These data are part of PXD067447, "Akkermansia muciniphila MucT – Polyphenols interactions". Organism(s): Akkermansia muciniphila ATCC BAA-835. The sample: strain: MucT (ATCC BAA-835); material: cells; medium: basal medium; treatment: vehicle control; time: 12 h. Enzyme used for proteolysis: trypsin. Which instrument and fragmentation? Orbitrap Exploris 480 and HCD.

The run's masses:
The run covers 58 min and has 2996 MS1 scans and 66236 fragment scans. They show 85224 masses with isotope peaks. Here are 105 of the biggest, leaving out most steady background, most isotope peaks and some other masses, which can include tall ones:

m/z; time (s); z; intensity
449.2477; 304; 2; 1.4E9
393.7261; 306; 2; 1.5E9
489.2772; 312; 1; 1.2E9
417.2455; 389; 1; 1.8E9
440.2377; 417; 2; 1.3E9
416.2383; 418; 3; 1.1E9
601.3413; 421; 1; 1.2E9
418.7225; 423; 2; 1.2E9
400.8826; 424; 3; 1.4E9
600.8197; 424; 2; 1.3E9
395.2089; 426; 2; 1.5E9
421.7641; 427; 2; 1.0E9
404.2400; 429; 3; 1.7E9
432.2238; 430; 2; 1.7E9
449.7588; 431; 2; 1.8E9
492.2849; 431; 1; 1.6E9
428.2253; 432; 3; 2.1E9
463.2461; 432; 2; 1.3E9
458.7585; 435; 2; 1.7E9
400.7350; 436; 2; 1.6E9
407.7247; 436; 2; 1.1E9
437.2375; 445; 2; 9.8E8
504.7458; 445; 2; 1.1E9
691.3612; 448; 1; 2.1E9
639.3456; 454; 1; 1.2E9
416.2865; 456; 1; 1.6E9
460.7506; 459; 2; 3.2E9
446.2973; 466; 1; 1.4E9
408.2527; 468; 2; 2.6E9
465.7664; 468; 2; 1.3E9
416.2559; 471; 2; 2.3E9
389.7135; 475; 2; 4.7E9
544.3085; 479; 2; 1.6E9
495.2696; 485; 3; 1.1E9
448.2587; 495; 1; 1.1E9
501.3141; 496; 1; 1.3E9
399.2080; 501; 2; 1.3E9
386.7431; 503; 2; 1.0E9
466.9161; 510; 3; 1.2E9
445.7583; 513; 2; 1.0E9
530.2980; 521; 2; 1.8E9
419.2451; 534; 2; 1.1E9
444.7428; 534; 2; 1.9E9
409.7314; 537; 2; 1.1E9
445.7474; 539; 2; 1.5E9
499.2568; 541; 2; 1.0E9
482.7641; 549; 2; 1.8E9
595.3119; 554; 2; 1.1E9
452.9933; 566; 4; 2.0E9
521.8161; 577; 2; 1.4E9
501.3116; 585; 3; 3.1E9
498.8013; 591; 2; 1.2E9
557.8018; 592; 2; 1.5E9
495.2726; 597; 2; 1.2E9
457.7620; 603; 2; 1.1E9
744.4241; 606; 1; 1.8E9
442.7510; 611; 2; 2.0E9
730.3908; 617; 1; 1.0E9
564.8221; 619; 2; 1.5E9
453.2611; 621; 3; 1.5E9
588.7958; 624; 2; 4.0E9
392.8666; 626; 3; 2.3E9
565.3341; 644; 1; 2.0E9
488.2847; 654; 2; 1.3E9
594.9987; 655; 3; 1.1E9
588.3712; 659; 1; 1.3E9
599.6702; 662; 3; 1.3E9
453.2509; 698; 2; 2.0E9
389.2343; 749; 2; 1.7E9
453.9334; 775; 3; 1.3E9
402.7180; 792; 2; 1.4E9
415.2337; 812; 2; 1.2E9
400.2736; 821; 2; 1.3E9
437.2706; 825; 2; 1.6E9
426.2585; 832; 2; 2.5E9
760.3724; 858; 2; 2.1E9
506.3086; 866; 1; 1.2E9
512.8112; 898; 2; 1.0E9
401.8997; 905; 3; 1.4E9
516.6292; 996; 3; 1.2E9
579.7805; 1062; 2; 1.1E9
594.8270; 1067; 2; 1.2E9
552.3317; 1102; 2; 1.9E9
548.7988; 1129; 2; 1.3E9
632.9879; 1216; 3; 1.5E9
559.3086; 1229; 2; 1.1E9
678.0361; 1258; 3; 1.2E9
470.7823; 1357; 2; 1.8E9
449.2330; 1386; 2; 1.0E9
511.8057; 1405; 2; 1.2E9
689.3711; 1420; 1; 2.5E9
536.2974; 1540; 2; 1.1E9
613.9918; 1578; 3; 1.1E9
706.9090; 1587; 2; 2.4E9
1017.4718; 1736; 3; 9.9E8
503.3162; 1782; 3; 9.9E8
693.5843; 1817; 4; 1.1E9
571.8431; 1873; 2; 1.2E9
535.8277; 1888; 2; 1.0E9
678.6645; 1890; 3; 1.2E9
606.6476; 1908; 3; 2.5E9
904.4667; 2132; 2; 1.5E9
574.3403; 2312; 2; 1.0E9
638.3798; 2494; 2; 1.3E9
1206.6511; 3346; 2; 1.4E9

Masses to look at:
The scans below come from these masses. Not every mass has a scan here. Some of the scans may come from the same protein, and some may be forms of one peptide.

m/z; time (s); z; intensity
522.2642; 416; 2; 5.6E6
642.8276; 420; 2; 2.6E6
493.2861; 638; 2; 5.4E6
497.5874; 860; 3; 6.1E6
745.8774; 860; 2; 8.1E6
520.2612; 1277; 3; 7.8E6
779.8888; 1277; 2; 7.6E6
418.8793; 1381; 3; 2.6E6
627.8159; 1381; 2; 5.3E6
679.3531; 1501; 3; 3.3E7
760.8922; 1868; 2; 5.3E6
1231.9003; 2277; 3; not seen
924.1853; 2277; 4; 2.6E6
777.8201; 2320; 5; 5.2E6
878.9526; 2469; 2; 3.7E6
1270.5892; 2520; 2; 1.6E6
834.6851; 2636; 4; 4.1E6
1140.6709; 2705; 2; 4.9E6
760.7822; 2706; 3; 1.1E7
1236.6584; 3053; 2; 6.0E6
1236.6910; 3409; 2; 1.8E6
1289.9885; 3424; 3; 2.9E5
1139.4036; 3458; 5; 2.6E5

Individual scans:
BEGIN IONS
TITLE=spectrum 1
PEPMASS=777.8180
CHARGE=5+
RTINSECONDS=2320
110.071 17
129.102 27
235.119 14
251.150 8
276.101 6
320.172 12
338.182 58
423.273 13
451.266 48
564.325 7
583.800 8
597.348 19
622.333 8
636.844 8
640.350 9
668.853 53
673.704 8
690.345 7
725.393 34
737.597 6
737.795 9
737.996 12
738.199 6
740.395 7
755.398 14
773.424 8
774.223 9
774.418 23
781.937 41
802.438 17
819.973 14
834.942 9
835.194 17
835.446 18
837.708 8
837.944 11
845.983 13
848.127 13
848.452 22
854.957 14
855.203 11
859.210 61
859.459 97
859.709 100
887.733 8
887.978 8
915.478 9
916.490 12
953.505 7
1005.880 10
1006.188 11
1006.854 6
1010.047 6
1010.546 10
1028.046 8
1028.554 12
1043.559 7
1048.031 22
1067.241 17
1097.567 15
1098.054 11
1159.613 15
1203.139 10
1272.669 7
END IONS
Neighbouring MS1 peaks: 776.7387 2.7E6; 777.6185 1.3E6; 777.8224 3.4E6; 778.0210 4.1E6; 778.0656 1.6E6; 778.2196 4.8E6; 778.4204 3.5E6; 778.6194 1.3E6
Peak annotations:
110.071 → Imm-H
235.119 → internal PH
251.150 → internal HI
320.172 → b3-H2O+
338.182 → b3+
423.273 → a4+
451.266 → b4+
564.325 → y16+++
583.800 → y11++
597.348 → y17+++
622.333 → b12++
640.350 → y12++
668.853 → y13++
673.704 → y20+++
725.393 → y14++
737.597 → y36^5
737.795 → y36^5 iso1
737.996 → y36^5 iso2
738.199 → y36^5 iso3
740.395 → b14++
773.424 → y23+++
774.223 → prec-NH3^5
774.418 → prec-NH3^5 iso1
781.937 → y15++
802.438 → y24+++
845.983 → y16++
848.127 → y25+++
915.478 → y27+++
1005.880 → y30+++
1010.047 → y20++
1010.546 → y20++ iso1
1043.559 → y31+++
1048.031 → b21++
1067.241 → y32+++
1097.567 → b22++
1159.613 → y23++
1203.139 → y24++
Proposed peptides:
1. ISHIPHALSALCVHSALDGGDVKLLGLVSAGGFRDTTR at M+1, high, 90%
Source protein: Prephenate dehydrogenase (Amuc_0337, B2UMX0)

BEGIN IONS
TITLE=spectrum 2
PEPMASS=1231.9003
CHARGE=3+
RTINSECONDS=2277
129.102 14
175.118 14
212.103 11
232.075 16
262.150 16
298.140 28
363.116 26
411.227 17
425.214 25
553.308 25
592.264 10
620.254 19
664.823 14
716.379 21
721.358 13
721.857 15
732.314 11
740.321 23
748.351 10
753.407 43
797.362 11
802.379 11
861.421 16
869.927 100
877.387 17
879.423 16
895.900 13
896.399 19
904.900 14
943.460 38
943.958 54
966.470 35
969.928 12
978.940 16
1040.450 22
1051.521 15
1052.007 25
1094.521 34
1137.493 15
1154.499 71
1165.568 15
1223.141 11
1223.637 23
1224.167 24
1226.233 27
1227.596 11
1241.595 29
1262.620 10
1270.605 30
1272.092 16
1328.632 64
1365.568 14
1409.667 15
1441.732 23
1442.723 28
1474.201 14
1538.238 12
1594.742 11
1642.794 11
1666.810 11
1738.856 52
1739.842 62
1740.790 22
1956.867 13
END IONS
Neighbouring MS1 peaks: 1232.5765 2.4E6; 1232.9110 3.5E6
Peak annotations:
175.118 → y1+
212.103 → internal NP
232.075 → b2+
262.150 → y2+
298.140 → internal PAE
363.116 → b3+
411.227 → internal PAEL
425.214 → y3+
553.308 → y4+
620.254 → b6+
664.823 → y10++
716.379 → y5+
721.358 → y11++
721.857 → y11++ iso1
740.321 → b14++
748.351 → b7+
861.421 → y6-H2O+
869.927 → y14++
877.387 → b8+
879.423 → y6+
895.900 → b17-H2O++
896.399 → b17-NH3++
904.900 → b17++
943.460 → y15++
943.958 → y15++ iso1
966.470 → y7+
969.928 → b18-NH3++
1040.450 → b9+
1094.521 → y8+
1154.499 → b10+
1226.233 → prec-NH3+++
1241.595 → y9+
1270.605 → y22++
1328.632 → y10+
1441.732 → y11+
1442.723 → y11+ iso1
1738.856 → y14+
Proposed peptides:
1. C[+71.0371]GMSGLKEYNPNGGLSEFPAELSFQSYYKYSR, moderate, 75%
2. anything else, very low, 25%
Source protein: Exosortase system-associated protein, TIGR04073 family (Amuc_0794, B2UQ93), if the peptide is right

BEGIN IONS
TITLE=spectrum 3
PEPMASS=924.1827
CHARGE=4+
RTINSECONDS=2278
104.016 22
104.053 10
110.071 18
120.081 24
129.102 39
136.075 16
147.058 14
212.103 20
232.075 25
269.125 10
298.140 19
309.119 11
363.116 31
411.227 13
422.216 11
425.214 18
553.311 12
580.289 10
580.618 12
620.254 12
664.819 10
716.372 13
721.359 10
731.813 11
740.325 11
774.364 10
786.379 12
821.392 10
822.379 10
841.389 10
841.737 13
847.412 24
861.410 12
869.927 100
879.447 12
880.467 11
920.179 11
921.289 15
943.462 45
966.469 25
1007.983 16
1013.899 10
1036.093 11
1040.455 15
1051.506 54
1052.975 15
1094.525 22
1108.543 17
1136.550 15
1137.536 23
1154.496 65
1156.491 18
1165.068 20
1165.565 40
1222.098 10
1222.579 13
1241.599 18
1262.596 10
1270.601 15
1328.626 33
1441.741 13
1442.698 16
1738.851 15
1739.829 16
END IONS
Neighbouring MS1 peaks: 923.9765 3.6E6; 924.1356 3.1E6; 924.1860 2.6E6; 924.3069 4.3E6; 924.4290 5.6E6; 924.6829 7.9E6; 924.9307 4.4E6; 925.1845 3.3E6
Peak annotations:
104.053 → Imm-M
120.081 → Imm-F
136.075 → Imm-Y
147.058 → a1+
212.103 → internal NP
232.075 → b2+
269.125 → internal PNG
298.140 → internal PAE
363.116 → b3+
411.227 → internal PAEL
425.214 → y3+
553.311 → y4+
580.289 → y14+++
580.618 → y14+++ iso1
620.254 → b6+
664.819 → y10++
716.372 → y5+
721.359 → y11++
731.813 → b14-NH3++
740.325 → b14++
821.392 → y13++
847.412 → y22+++
869.927 → y14++
879.447 → y6+
943.462 → y15++
966.469 → y7+
1007.983 → y16++
1040.455 → b9+
1051.506 → y17++
1094.525 → y8+
1136.550 → y19++
1154.496 → b10+
1165.068 → y20++
1165.565 → y20++ iso1
1222.098 → y21++
1241.599 → y9+
1270.601 → y22++
1328.626 → y10+
1738.851 → y14+
Proposed peptides:
1. C[+71.0371]GMSGLKEYNPNGGLSEFPAELSFQSYYKYSR, moderate, 75%
2. anything else, very low, 25%
Source protein: Exosortase system-associated protein, TIGR04073 family (Amuc_0794, B2UQ93), if the peptide is right

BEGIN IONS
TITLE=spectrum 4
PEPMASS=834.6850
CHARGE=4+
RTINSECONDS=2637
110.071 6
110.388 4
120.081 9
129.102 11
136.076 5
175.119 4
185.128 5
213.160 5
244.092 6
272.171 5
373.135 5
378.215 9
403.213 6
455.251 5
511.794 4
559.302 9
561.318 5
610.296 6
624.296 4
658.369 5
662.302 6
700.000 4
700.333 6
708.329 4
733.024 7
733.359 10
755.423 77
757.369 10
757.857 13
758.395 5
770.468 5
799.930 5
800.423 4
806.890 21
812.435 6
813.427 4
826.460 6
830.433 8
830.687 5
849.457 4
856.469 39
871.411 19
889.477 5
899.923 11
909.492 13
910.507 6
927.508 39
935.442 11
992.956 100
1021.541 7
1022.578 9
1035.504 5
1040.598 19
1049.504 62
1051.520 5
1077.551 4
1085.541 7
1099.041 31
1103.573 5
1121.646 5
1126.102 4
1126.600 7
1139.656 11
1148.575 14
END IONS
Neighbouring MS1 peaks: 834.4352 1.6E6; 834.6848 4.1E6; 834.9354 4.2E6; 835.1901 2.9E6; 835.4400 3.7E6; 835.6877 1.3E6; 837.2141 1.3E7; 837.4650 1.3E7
Peak annotations:
110.071 → Imm-H
175.119 → y1+
185.128 → internal LA
213.160 → internal LV
244.092 → internal GAD
272.171 → y2+
373.135 → internal EGAD
378.215 → y7++
403.213 → y3+
455.251 → y9-H2O++
511.794 → y10-H2O++
559.302 → y5+
610.296 → b7+
658.369 → y6+
662.302 → b20+++
700.000 → b21+++
700.333 → b21+++ iso1
733.024 → b22+++
733.359 → b22+++ iso1
755.423 → y7+
806.890 → b16++
830.433 → prec-NH3++++
830.687 → prec-NH3++++ iso1
856.469 → y8+
871.411 → b17++
899.923 → b18++
927.508 → y9+
935.442 → b19++
992.956 → b20++
1022.578 → y10-H2O+
1040.598 → y10+
1049.504 → b21++
1099.041 → b22++
1121.646 → y11-H2O+
1139.656 → y11+
1148.575 → b23++
Proposed peptides:
1. SSGAAHVASTRMEEVVEGADLVVLATPVGVMPR, very high, 99%
Source protein: Prephenate dehydrogenase (Amuc_0337, B2UMX0)

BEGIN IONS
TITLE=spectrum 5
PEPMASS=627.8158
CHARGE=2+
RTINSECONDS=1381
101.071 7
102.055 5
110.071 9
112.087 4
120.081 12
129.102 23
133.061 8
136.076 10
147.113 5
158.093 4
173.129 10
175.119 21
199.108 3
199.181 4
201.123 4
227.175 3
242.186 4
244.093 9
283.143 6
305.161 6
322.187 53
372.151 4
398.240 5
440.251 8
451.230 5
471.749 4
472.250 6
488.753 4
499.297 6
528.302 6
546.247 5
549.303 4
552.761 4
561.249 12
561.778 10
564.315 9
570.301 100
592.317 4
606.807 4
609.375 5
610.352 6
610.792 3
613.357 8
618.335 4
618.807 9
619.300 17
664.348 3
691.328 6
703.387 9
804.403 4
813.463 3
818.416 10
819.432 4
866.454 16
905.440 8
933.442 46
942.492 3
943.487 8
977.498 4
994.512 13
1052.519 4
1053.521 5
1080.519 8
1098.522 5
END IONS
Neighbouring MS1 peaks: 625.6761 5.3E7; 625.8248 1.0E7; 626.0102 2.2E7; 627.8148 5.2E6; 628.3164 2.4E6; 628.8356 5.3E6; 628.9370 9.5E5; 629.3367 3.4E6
Peak annotations:
101.071 → Imm-Q
102.055 → Imm-E
112.087 → Imm-R-NH3
120.081 → Imm-F
136.076 → Imm-Y
158.093 → y1-NH3+
175.119 → y1+
244.093 → b2+
305.161 → y2-NH3+
322.187 → y2+
372.151 → b3+
451.230 → y3+
564.315 → y4+
570.301 → y8++
618.807 → prec-H2O++
619.300 → prec-NH3++
703.387 → y5-NH3+
804.403 → b6+
866.454 → y6-NH3+
933.442 → b7+
994.512 → y7-NH3+
1052.519 → a8+
1053.521 → a8+ iso1
1080.519 → b8+
Proposed peptides:
1. DQQYRIEFR, very high, 99%
Source protein: Uncharacterized protein (Amuc_0964, B2UQR1)

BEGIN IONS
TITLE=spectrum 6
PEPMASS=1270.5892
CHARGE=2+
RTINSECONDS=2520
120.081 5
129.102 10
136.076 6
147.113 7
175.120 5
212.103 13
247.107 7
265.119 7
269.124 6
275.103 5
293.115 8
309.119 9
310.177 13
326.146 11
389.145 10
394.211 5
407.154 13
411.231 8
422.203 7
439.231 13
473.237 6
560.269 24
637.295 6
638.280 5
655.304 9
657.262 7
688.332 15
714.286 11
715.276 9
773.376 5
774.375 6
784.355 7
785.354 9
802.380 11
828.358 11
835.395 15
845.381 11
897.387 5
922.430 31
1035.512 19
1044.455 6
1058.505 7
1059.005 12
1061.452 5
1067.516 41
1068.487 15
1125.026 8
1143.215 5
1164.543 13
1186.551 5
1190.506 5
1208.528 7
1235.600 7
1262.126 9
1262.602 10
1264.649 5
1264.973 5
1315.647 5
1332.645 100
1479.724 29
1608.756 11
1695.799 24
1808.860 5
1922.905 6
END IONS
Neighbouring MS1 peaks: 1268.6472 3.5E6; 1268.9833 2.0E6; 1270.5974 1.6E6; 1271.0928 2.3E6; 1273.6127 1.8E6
Peak annotations:
120.081 → Imm-F
129.102 → y1-H2O+
136.076 → Imm-Y
147.113 → y1+
212.103 → internal NP
265.119 → a2+
269.124 → internal PNG
275.103 → b2-H2O+
293.115 → b2+
310.177 → y2+
326.146 → internal NPN
389.145 → b3-H2O+
407.154 → b3+
439.231 → internal PNGGL
473.237 → y3+
560.269 → y4+
657.262 → b6-H2O+
688.332 → y5+
714.286 → b7-H2O+
715.276 → b7-NH3+
828.358 → b8-NH3+
835.395 → y6+
845.381 → b8+
922.430 → y7+
1035.512 → y8+
1058.505 → y19-H2O++
1059.005 → y19-NH3++
1061.452 → b10+
1067.516 → y19++
1164.543 → y9+
1190.506 → b11-H2O+
1208.528 → b11+
1235.600 → y10+
1332.645 → y11+
1479.724 → y12+
1608.756 → y13+
1695.799 → y14+
1808.860 → y15+
1922.905 → y17+
Proposed peptides:
1. EYNPNGGLSEFPAELSFQSYYK, very high, 99%
Source protein: Exosortase system-associated protein, TIGR04073 family (Amuc_0794, B2UQ93)

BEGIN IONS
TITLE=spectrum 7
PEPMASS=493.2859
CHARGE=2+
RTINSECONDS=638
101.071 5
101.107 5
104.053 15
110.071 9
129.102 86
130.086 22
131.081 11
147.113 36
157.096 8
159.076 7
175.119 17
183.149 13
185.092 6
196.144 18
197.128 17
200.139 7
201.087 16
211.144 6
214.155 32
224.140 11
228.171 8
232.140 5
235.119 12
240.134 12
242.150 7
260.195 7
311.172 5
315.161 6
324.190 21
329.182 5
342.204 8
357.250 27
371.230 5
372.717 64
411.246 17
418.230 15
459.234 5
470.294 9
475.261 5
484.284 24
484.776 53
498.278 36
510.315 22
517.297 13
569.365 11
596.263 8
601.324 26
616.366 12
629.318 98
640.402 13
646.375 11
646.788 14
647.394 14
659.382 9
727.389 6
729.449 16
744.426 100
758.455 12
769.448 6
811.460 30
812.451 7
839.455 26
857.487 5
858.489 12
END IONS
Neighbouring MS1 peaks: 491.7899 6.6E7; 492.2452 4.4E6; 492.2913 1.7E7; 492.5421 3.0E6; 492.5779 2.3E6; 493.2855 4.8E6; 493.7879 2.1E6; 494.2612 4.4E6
Peak annotations:
101.071 → a1+
110.071 → Imm-H
175.119 → y1+
214.155 → a2+
224.140 → b2-H2O+
242.150 → b2+
324.190 → y5++
372.717 → y6++
411.246 → y3+
459.234 → b4-NH3+
484.284 → prec-H2O++
484.776 → prec-NH3++
510.315 → y4+
744.426 → y6+
811.460 → b7+
Proposed peptides:
1. QLPHVHVR, moderate, 70%
2. anything else, very low, 30%
Source protein: Prephenate dehydrogenase (Amuc_0337, B2UMX0), if the peptide is right

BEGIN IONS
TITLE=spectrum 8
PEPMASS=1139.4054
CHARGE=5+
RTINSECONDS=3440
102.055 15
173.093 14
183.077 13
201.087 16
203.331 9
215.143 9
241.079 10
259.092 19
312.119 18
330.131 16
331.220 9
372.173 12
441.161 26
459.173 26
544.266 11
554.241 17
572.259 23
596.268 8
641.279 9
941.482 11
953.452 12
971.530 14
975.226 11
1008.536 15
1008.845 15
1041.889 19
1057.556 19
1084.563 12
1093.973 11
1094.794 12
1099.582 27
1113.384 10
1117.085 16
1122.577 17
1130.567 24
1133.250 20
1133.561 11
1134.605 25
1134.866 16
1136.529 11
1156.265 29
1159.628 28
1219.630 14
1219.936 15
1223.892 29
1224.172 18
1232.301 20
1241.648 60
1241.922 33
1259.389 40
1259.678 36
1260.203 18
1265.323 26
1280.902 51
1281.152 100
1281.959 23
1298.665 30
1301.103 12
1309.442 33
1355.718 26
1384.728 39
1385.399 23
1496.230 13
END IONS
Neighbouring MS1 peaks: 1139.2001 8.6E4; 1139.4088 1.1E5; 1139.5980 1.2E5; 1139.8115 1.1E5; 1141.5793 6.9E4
Peak annotations: -
Proposed peptides: none found

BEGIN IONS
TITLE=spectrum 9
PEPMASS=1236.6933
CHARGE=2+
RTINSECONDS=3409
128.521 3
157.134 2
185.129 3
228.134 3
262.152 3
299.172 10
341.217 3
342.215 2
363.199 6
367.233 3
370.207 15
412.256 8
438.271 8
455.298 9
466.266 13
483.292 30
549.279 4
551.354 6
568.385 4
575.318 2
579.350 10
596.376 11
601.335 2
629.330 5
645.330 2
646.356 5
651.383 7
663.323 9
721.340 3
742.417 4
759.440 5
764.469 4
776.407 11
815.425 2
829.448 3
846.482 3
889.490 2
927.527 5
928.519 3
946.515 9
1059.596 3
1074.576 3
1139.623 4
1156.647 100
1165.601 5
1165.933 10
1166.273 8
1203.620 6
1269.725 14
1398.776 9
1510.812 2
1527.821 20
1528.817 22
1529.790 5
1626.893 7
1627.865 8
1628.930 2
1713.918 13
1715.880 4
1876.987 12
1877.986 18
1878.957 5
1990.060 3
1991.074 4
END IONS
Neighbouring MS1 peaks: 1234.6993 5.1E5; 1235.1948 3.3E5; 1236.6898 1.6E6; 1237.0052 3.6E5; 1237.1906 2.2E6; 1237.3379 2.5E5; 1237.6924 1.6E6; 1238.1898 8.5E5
Peak annotations:
157.134 → a2+
185.129 → b2+
228.134 → internal NL
262.152 → y2+
299.172 → internal IAN
341.217 → internal NLI
342.215 → a4+
363.199 → y3+
370.207 → b4+
412.256 → internal IANL
455.298 → a5+
466.266 → b5-NH3+
483.292 → b5+
549.279 → y4+
568.385 → a6+
579.350 → b6-NH3+
596.376 → b6+
663.323 → y5+
742.417 → b7-NH3+
759.440 → b7+
776.407 → y6+
829.448 → b8-NH3+
846.482 → b8+
889.490 → y7+
927.527 → b9-H2O+
928.519 → b9-NH3+
946.515 → y8+
1059.596 → y9+
1074.576 → b10+
1139.623 → y10-NH3+
1156.647 → y10+
1203.620 → b11+
1269.725 → y11+
1398.776 → y12+
1527.821 → y13+
1528.817 → y13+ iso1
1626.893 → y14+
1713.918 → y15+
1876.987 → y16+
1877.986 → y16+ iso1
1990.060 → y17+
1991.074 → y17+ iso1
Proposed peptides:
1. AIANLIYSVEEIPLGIINWTSR, high, 90%
Source protein: Exosortase system-associated protein, TIGR04073 family (Amuc_0794, B2UQ93)

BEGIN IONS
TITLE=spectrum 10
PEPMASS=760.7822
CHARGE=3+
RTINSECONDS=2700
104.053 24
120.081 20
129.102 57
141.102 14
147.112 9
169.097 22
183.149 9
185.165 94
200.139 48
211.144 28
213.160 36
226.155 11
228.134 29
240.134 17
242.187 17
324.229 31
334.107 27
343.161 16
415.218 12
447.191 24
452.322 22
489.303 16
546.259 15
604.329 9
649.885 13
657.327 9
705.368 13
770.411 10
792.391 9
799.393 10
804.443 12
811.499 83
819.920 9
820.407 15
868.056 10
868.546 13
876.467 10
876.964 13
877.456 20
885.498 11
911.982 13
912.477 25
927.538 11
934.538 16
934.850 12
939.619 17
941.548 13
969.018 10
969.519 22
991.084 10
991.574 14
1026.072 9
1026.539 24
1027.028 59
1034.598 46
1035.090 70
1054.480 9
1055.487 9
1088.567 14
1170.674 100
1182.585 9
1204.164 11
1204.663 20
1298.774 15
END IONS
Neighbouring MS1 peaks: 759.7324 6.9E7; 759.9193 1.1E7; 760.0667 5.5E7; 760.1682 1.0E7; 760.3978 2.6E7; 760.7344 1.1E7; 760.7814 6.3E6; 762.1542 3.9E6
Peak annotations:
104.053 → Imm-M
129.102 → y1-H2O+
147.112 → y1+
185.165 → a2+
213.160 → b2+
324.229 → internal LPL
334.107 → internal SDM
415.218 → b4+
447.191 → internal SDML
452.322 → internal PLLK
489.303 → y5+
546.259 → b5+
604.329 → y6+
649.885 → y13++
705.368 → y7+
804.443 → y8+
811.499 → y16++
991.084 → y19++
1026.072 → y20-NH3++
1034.598 → y20++
1035.090 → y20++ iso1
1170.674 → y12+
1298.774 → y13+
Proposed peptides:
1. LVSDMLPLLKPGVLVTDVGSVK, very high, 99%
Source protein: Prephenate dehydrogenase (Amuc_0337, B2UMX0)

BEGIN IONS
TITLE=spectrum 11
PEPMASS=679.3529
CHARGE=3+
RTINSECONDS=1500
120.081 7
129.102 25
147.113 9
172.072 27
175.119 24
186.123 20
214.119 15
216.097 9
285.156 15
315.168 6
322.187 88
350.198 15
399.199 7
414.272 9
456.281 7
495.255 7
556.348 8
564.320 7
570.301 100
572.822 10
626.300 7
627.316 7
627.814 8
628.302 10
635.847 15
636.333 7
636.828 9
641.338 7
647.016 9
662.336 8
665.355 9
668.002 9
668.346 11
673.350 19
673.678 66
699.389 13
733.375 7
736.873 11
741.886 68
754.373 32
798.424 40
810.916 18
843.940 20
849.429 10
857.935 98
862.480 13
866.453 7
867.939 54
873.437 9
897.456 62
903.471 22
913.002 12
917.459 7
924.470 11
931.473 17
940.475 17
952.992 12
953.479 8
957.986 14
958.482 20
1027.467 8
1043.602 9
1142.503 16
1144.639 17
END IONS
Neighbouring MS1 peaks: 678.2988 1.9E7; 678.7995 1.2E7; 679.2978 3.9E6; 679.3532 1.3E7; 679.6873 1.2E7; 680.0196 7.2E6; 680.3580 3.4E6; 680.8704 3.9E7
Against scan 5, the neutral mass is about 781.42 Da heavier. Shared peaks include that scan's y1+, y2+, y4+ and y8++.
Peak annotations:
120.081 → Imm-F
172.072 → b2+
175.119 → y1+
285.156 → b3+
322.187 → y2+
399.199 → b4+
495.255 → b5-NH3+
564.320 → y4+
570.301 → y8++
627.814 → y9++
641.338 → y15+++
673.350 → prec-H2O+++
673.678 → prec-NH3+++
736.873 → b12++
754.373 → y11-NH3++
810.916 → y12-NH3++
849.429 → b14-NH3++
857.935 → b14++
866.453 → y6-NH3+
867.939 → y13-NH3++
897.456 → b8+
931.473 → b15++
952.992 → y15-NH3++
Proposed peptides:
1. NGLNINRDQQYRIEFR, very high, 99%
Source protein: Uncharacterized protein (Amuc_0964, B2UQR1)

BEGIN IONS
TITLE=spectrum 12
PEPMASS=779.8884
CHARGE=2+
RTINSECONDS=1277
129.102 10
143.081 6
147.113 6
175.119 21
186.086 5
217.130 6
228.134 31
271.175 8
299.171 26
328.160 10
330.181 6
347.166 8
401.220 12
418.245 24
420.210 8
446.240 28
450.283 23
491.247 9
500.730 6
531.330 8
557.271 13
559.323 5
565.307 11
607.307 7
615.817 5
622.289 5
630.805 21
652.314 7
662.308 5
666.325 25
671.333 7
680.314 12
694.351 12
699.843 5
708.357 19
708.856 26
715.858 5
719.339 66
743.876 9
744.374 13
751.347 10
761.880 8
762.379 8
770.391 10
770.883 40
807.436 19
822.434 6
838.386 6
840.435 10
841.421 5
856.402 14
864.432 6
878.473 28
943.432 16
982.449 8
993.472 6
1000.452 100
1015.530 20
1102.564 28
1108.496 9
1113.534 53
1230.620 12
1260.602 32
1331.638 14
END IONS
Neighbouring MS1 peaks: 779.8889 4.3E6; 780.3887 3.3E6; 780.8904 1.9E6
Peak annotations:
129.102 → y1-H2O+
147.113 → y1+
228.134 → b3+
271.175 → a4+
299.171 → b4+
418.245 → a5+
420.210 → y4+
446.240 → b5+
491.247 → y5+
500.730 → y10++
531.330 → a6+
557.271 → y11++
559.323 → b6+
622.289 → y6+
630.805 → y12++
666.325 → y13++
715.858 → y14++
719.339 → y7+
744.374 → y15++
770.883 → prec-H2O++
822.434 → b9-H2O+
838.386 → y8-H2O+
840.435 → b9+
856.402 → y8+
943.432 → y9+
982.449 → y10-H2O+
1000.452 → y10+
1113.534 → y11+
1260.602 → y12+
1331.638 → y13+
Proposed peptides:
1. AGVAFIGSHPMAGSEK, very high, 99%
Source protein: Prephenate dehydrogenase (Amuc_0337, B2UMX0)

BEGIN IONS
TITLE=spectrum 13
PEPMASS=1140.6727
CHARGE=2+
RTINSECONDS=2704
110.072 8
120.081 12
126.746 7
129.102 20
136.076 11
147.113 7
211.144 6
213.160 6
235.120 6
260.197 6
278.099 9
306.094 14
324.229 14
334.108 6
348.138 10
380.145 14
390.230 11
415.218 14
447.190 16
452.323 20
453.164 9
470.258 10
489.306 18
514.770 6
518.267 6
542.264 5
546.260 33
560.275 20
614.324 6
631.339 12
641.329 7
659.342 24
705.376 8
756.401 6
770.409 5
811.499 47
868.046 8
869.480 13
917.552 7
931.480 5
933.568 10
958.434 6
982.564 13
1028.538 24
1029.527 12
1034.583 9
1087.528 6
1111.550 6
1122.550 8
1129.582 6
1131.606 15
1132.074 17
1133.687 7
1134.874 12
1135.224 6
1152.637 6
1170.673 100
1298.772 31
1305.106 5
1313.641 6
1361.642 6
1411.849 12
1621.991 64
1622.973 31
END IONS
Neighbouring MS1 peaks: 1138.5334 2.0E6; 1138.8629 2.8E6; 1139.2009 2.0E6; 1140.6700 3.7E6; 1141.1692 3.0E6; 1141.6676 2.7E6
Same neutral mass as scan 10, at another charge and at about the same time. The peaks in common include scan 10's b5+, y1+, y5+, y7+, y12+, y13+, y16++ and y20++.
Peak annotations:
129.102 → y1-H2O+
147.113 → y1+
211.144 → internal LP
213.160 → b2+
324.229 → internal LPL
334.108 → internal SDM
390.230 → y4+
415.218 → b4+
447.190 → internal SDML
452.323 → internal PLLK
489.306 → y5+
518.267 → a5+
546.260 → b5+
641.329 → b6-H2O+
659.342 → b6+
705.376 → y7+
756.401 → b7+
811.499 → y16++
868.046 → y17++
869.480 → b8+
933.568 → y18++
982.564 → b9+
1034.583 → y20++
1170.673 → y12+
1298.772 → y13+
1411.849 → y14+
1621.991 → y16+
Proposed peptides:
1. LVSDMLPLLKPGVLVTDVGSVK, very high, 99%
Source protein: Prephenate dehydrogenase (Amuc_0337, B2UMX0)

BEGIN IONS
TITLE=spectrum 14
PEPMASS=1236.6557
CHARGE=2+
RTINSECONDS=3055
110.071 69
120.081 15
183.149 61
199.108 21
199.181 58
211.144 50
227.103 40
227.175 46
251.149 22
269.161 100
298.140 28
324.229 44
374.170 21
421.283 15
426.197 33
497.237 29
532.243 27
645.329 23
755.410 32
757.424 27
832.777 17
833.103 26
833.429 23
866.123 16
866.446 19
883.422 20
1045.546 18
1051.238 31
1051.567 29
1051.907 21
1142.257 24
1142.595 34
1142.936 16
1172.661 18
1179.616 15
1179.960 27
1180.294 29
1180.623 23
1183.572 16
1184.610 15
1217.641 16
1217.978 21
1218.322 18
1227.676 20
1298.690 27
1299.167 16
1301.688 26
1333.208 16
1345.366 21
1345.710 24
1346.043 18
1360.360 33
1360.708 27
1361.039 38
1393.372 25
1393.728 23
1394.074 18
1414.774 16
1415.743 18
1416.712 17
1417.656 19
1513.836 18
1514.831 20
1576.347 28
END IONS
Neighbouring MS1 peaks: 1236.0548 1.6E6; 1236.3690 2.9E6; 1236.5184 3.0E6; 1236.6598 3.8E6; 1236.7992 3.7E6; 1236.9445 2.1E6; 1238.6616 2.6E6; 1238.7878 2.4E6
Peak annotations: -
Proposed peptides: unidentified

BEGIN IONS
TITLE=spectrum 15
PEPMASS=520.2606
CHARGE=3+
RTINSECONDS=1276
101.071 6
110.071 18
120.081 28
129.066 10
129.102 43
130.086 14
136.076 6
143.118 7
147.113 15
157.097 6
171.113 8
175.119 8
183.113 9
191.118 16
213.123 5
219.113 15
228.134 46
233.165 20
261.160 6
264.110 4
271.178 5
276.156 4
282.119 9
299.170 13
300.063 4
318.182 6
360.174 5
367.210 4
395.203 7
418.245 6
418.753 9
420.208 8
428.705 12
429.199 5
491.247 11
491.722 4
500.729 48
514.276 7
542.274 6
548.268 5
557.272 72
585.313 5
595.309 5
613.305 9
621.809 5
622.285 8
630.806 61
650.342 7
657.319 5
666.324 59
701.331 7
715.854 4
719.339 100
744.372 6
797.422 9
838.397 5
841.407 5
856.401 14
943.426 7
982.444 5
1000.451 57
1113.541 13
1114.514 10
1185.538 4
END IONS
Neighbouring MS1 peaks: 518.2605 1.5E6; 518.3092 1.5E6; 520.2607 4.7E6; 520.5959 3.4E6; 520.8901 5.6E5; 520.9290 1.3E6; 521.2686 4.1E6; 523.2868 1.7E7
Same neutral mass as scan 12, in a different charge state and at about the same time. The peaks in common include scan 12's y10+, y10++, y11+, y11++, y12++, y13++, y14++ and y15++.
Peak annotations:
101.071 → a2+
110.071 → Imm-H
120.081 → Imm-F
129.066 → b2+
129.102 → y1-H2O+
130.086 → y1-NH3+
143.118 → internal VA-CO
147.113 → y1+
157.097 → internal GV
171.113 → internal VA
191.118 → internal AF-CO
219.113 → internal AF
228.134 → b3+
233.165 → internal FI-CO
261.160 → internal FI
264.110 → internal GSH-H2O
271.178 → a4+
276.156 → y2+
282.119 → internal GSH
299.170 → b4+
318.182 → internal VAF
360.174 → y7++
395.203 → internal IGSH
420.208 → y4+
428.705 → y8++
491.247 → y5+
491.722 → y10-H2O++
500.729 → y10++
548.268 → y11-H2O++
557.272 → y11++
622.285 → y6+
630.806 → y12++
657.319 → y13-H2O++
666.324 → y13++
701.331 → y7-H2O+
715.854 → y14++
719.339 → y7+
744.372 → y15++
838.397 → y8-H2O+
856.401 → y8+
943.426 → y9+
982.444 → y10-H2O+
1000.451 → y10+
1113.541 → y11+
Proposed peptides:
1. AGVAFIGSHPMAGSEK, very high, 99%
Source protein: Prephenate dehydrogenase (Amuc_0337, B2UMX0)

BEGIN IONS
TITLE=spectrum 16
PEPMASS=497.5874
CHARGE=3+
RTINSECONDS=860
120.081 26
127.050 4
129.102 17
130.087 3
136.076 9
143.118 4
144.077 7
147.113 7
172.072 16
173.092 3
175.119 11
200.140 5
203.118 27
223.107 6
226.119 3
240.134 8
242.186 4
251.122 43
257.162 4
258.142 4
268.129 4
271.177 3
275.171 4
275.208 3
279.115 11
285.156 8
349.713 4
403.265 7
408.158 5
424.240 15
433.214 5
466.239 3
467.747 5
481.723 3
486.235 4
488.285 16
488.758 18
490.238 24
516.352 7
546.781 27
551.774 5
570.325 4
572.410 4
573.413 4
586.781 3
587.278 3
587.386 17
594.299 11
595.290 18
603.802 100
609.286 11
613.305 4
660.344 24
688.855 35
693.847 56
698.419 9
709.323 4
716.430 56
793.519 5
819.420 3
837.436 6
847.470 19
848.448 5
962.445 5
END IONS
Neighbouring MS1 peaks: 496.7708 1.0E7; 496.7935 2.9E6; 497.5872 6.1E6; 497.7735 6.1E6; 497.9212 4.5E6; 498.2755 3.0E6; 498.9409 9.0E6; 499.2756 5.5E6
Compared with scan 11, the neutral mass is about 545.30 Da lighter. Shared peaks include that scan's b2+, b3+ and y1+.
Peak annotations:
136.076 → Imm-Y
144.077 → a2+
172.072 → b2+
175.119 → y1+
257.162 → a3+
268.129 → b3-NH3+
285.156 → b3+
433.214 → y6++
466.239 → y3+
481.723 → y7-NH3++
490.238 → y7++
546.781 → y8++
594.299 → y4+
595.290 → y9-NH3++
603.802 → y9++
660.344 → y10++
688.855 → y11++
709.323 → y5+
962.445 → y7-NH3+
Proposed peptides:
1. NGLNINRDQQYR, very high, 99%
Source protein: Uncharacterized protein (Amuc_0964, B2UQR1)

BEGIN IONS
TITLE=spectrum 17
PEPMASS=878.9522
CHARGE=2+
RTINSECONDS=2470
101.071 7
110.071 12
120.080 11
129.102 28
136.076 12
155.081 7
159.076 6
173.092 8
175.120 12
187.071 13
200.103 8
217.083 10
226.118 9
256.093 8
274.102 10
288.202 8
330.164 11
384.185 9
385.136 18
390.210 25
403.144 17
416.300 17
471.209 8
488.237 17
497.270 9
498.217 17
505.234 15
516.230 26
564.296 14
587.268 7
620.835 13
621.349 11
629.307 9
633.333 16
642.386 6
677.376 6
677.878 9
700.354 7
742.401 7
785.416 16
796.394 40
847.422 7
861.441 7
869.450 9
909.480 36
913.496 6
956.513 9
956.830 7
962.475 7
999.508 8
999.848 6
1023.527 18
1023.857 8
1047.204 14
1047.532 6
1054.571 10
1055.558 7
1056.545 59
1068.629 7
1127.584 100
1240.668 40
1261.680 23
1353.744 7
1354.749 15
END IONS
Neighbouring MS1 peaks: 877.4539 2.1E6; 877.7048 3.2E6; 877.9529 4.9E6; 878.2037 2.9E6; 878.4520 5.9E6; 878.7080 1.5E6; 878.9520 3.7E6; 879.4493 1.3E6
Peak annotations:
120.080 → Imm-F
136.076 → Imm-Y
159.076 → a2+
175.120 → y1+
187.071 → b2+
217.083 → internal ES
256.093 → b3-H2O+
274.102 → b3+
330.164 → internal SEL
385.136 → b4-H2O+
390.210 → y4+
403.144 → b4+
488.237 → a5+
498.217 → b5-H2O+
505.234 → y5+
516.230 → b5+
564.296 → y10++
620.835 → y11++
629.307 → b6+
633.333 → y6+
677.376 → y12++
677.878 → y12++ iso1
700.354 → b7+
785.416 → y14++
796.394 → y7+
847.422 → b8+
869.450 → prec-H2O++
909.480 → y8+
1056.545 → y9+
1127.584 → y10+
1240.668 → y11+
1353.744 → y12+
1354.749 → y12+ iso1
Proposed peptides:
1. GESELIAFLYKDASGR at M+1, very high, 99%
Source protein: Uncharacterized protein (Amuc_0964, B2UQR1)

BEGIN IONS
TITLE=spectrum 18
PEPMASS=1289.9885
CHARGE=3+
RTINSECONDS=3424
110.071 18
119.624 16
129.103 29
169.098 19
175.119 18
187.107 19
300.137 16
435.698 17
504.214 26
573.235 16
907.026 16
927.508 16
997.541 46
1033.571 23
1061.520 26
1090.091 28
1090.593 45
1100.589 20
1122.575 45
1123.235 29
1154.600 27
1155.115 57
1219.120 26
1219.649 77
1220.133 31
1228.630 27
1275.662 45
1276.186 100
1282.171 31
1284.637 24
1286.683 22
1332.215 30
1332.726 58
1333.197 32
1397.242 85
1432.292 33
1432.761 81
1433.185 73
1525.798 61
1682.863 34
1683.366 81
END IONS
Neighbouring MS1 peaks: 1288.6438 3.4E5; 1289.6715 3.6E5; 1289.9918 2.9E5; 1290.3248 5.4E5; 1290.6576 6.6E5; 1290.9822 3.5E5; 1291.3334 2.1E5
Peak annotations:
169.098 → b2-H2O+
175.119 → y1+
187.107 → b2+
300.137 → b3-H2O+
504.214 → b5+
997.541 → y18++
1090.091 → y20++
1090.593 → y20++ iso1
1100.589 → y10+
1154.600 → y21++
1219.120 → y22++
1275.662 → y23++
1332.215 → y24++
1332.726 → y24++ iso1
1682.863 → y30++
1683.366 → y30++ iso1
Proposed peptides:
1. VSMGEPSMWAEILEENAPAVLERLDEALSQLGQVR, high, 90%
Source protein: Prephenate dehydrogenase (Amuc_0337, B2UMX0)

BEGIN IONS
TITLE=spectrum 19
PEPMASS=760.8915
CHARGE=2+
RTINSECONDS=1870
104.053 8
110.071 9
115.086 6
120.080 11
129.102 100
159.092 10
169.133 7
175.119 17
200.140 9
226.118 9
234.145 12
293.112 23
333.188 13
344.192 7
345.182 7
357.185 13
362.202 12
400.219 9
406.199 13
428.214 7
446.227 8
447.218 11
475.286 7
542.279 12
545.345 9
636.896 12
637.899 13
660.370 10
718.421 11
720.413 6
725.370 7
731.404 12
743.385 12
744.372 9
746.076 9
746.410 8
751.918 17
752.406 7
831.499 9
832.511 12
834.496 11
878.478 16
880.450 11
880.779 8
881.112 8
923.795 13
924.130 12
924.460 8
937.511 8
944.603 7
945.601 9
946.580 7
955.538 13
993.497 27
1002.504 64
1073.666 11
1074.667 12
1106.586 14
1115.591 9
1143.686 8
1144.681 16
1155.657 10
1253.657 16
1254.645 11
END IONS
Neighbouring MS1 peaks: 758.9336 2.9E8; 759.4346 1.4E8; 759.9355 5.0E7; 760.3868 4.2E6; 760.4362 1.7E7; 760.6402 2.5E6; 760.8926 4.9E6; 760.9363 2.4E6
Peak annotations:
175.119 → y1+
293.112 → b2+
357.185 → y3-H2O+
406.199 → b3+
446.227 → y4+
1002.504 → y9+
1115.591 → y10+
Proposed peptides:
1. EYIIPVC[+71.0371]VSAEAR, very low, 35%
2. anything else, moderate, 65%
Source protein: Uncharacterized protein (Amuc_0964, B2UQR1), if the peptide is right

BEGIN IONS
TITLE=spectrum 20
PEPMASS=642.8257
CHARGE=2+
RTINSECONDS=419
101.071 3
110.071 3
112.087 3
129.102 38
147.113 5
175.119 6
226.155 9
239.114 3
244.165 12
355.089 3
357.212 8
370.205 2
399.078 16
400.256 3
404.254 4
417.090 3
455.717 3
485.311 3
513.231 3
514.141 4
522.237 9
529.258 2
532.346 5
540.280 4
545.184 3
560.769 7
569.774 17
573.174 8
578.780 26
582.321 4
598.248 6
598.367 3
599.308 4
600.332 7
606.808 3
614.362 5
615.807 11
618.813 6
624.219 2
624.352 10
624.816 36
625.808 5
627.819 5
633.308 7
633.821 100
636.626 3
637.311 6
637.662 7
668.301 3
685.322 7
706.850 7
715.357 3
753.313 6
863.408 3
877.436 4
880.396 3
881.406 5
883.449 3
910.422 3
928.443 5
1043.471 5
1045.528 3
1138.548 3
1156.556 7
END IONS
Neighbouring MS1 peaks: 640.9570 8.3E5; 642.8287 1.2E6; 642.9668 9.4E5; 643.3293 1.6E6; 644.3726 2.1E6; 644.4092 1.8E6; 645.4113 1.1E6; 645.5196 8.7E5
Peak annotations: -
Proposed peptides: unknown

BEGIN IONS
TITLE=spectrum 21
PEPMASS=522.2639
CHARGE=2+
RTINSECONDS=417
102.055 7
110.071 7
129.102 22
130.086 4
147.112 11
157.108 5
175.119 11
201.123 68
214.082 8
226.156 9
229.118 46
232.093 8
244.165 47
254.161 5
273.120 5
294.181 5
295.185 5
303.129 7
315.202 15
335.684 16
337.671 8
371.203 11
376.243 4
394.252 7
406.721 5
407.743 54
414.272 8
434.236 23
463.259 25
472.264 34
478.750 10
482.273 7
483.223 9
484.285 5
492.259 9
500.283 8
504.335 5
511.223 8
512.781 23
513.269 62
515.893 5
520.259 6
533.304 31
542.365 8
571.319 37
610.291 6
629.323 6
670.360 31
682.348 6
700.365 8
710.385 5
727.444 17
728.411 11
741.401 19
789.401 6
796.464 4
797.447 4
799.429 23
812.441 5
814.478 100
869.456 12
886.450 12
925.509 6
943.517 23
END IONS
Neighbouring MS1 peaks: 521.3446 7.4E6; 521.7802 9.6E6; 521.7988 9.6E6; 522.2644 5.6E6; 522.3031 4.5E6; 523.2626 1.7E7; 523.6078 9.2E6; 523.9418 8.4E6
Peak annotations:
110.071 → Imm-H
157.108 → y1-H2O+
175.119 → y1+
214.082 → b3-H2O+
232.093 → b3+
303.129 → b4+
335.684 → y6++
371.203 → y7++
406.721 → y8++
434.236 → y4+
478.750 → y10++
511.223 → b6+
533.304 → y5+
610.291 → b7+
670.360 → y6+
741.401 → y7+
812.441 → y8+
869.456 → y9+
Proposed peptides:
1. SSGAAHVASTR, very high, 99%
Source protein: Prephenate dehydrogenase (Amuc_0337, B2UMX0)
Another precursor seems to contribute: VESGQKVAPK (2+), giving y1+ 147.112, b2+ 229.118, y2+ 244.165, y3+ 315.202, y4+ 414.272, y5+ 542.365, b6+ 629.323, y7+ 727.444, b8+ 799.429, y8+ 814.478, y9+ 943.517

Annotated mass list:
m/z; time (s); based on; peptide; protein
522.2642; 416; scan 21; SSGAAHVASTR; Prephenate dehydrogenase (B2UMX0)
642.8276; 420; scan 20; unknown; -
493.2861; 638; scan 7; QLPHVHVR (uncertain); Prephenate dehydrogenase (B2UMX0), if the peptide is right
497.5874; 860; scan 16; NGLNINRDQQYR; Uncharacterized protein (B2UQR1)
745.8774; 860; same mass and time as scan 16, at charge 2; NGLNINRDQQYR; Uncharacterized protein (B2UQR1)
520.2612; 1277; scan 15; AGVAFIGSHPMAGSEK; Prephenate dehydrogenase (B2UMX0)
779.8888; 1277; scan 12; AGVAFIGSHPMAGSEK; Prephenate dehydrogenase (B2UMX0)
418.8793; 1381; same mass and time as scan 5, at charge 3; DQQYRIEFR; Uncharacterized protein (B2UQR1)
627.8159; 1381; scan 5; DQQYRIEFR; Uncharacterized protein (B2UQR1)
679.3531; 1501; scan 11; NGLNINRDQQYRIEFR; Uncharacterized protein (B2UQR1)
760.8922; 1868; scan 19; EYIIPVC[+71.0371]VSAEAR (only a guess); Uncharacterized protein (B2UQR1), if the peptide is right
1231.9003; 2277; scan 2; C[+71.0371]GMSGLKEYNPNGGLSEFPAELSFQSYYKYSR (uncertain); Exosortase system-associated protein, TIGR04073 family (B2UQ93), if the peptide is right
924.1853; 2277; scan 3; C[+71.0371]GMSGLKEYNPNGGLSEFPAELSFQSYYKYSR (uncertain); Exosortase system-associated protein, TIGR04073 family (B2UQ93), if the peptide is right
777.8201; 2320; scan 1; ISHIPHALSALCVHSALDGGDVKLLGLVSAGGFRDTTR at M+1; Prephenate dehydrogenase (B2UMX0)
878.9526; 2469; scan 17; GESELIAFLYKDASGR at M+1; Uncharacterized protein (B2UQR1)
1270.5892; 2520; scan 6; EYNPNGGLSEFPAELSFQSYYK; Exosortase system-associated protein, TIGR04073 family (B2UQ93)
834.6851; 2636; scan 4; SSGAAHVASTRMEEVVEGADLVVLATPVGVMPR; Prephenate dehydrogenase (B2UMX0)
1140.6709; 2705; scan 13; LVSDMLPLLKPGVLVTDVGSVK; Prephenate dehydrogenase (B2UMX0)
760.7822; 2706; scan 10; LVSDMLPLLKPGVLVTDVGSVK; Prephenate dehydrogenase (B2UMX0)
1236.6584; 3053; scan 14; unknown; -
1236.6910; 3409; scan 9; AIANLIYSVEEIPLGIINWTSR; Exosortase system-associated protein, TIGR04073 family (B2UQ93)
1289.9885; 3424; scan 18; VSMGEPSMWAEILEENAPAVLERLDEALSQLGQVR; Prephenate dehydrogenase (B2UMX0)
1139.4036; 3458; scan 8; unknown; -

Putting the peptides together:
- Scans 1, 4, 10, 12, 13, 15, 18 and 21: 6 peptides of Prephenate dehydrogenase (Amuc_0337, B2UMX0). These scans cover residues 54-108, 122-137 and 195-267 of its 295 residues. Scan 7 may belong here too.
- Scans 5, 11, 16 and 17: 4 peptides of Uncharacterized protein (Amuc_0964, B2UQR1). These scans cover residues 79-94 and 108-123 of its 143 residues. Scan 19 may belong here too.
- Scans 6 and 9: 2 peptides of Exosortase system-associated protein, TIGR04073 family (Amuc_0794, B2UQ93). These scans cover residues 39-60 and 116-137 of its 144 residues. Scans 2 and 3 may belong here too.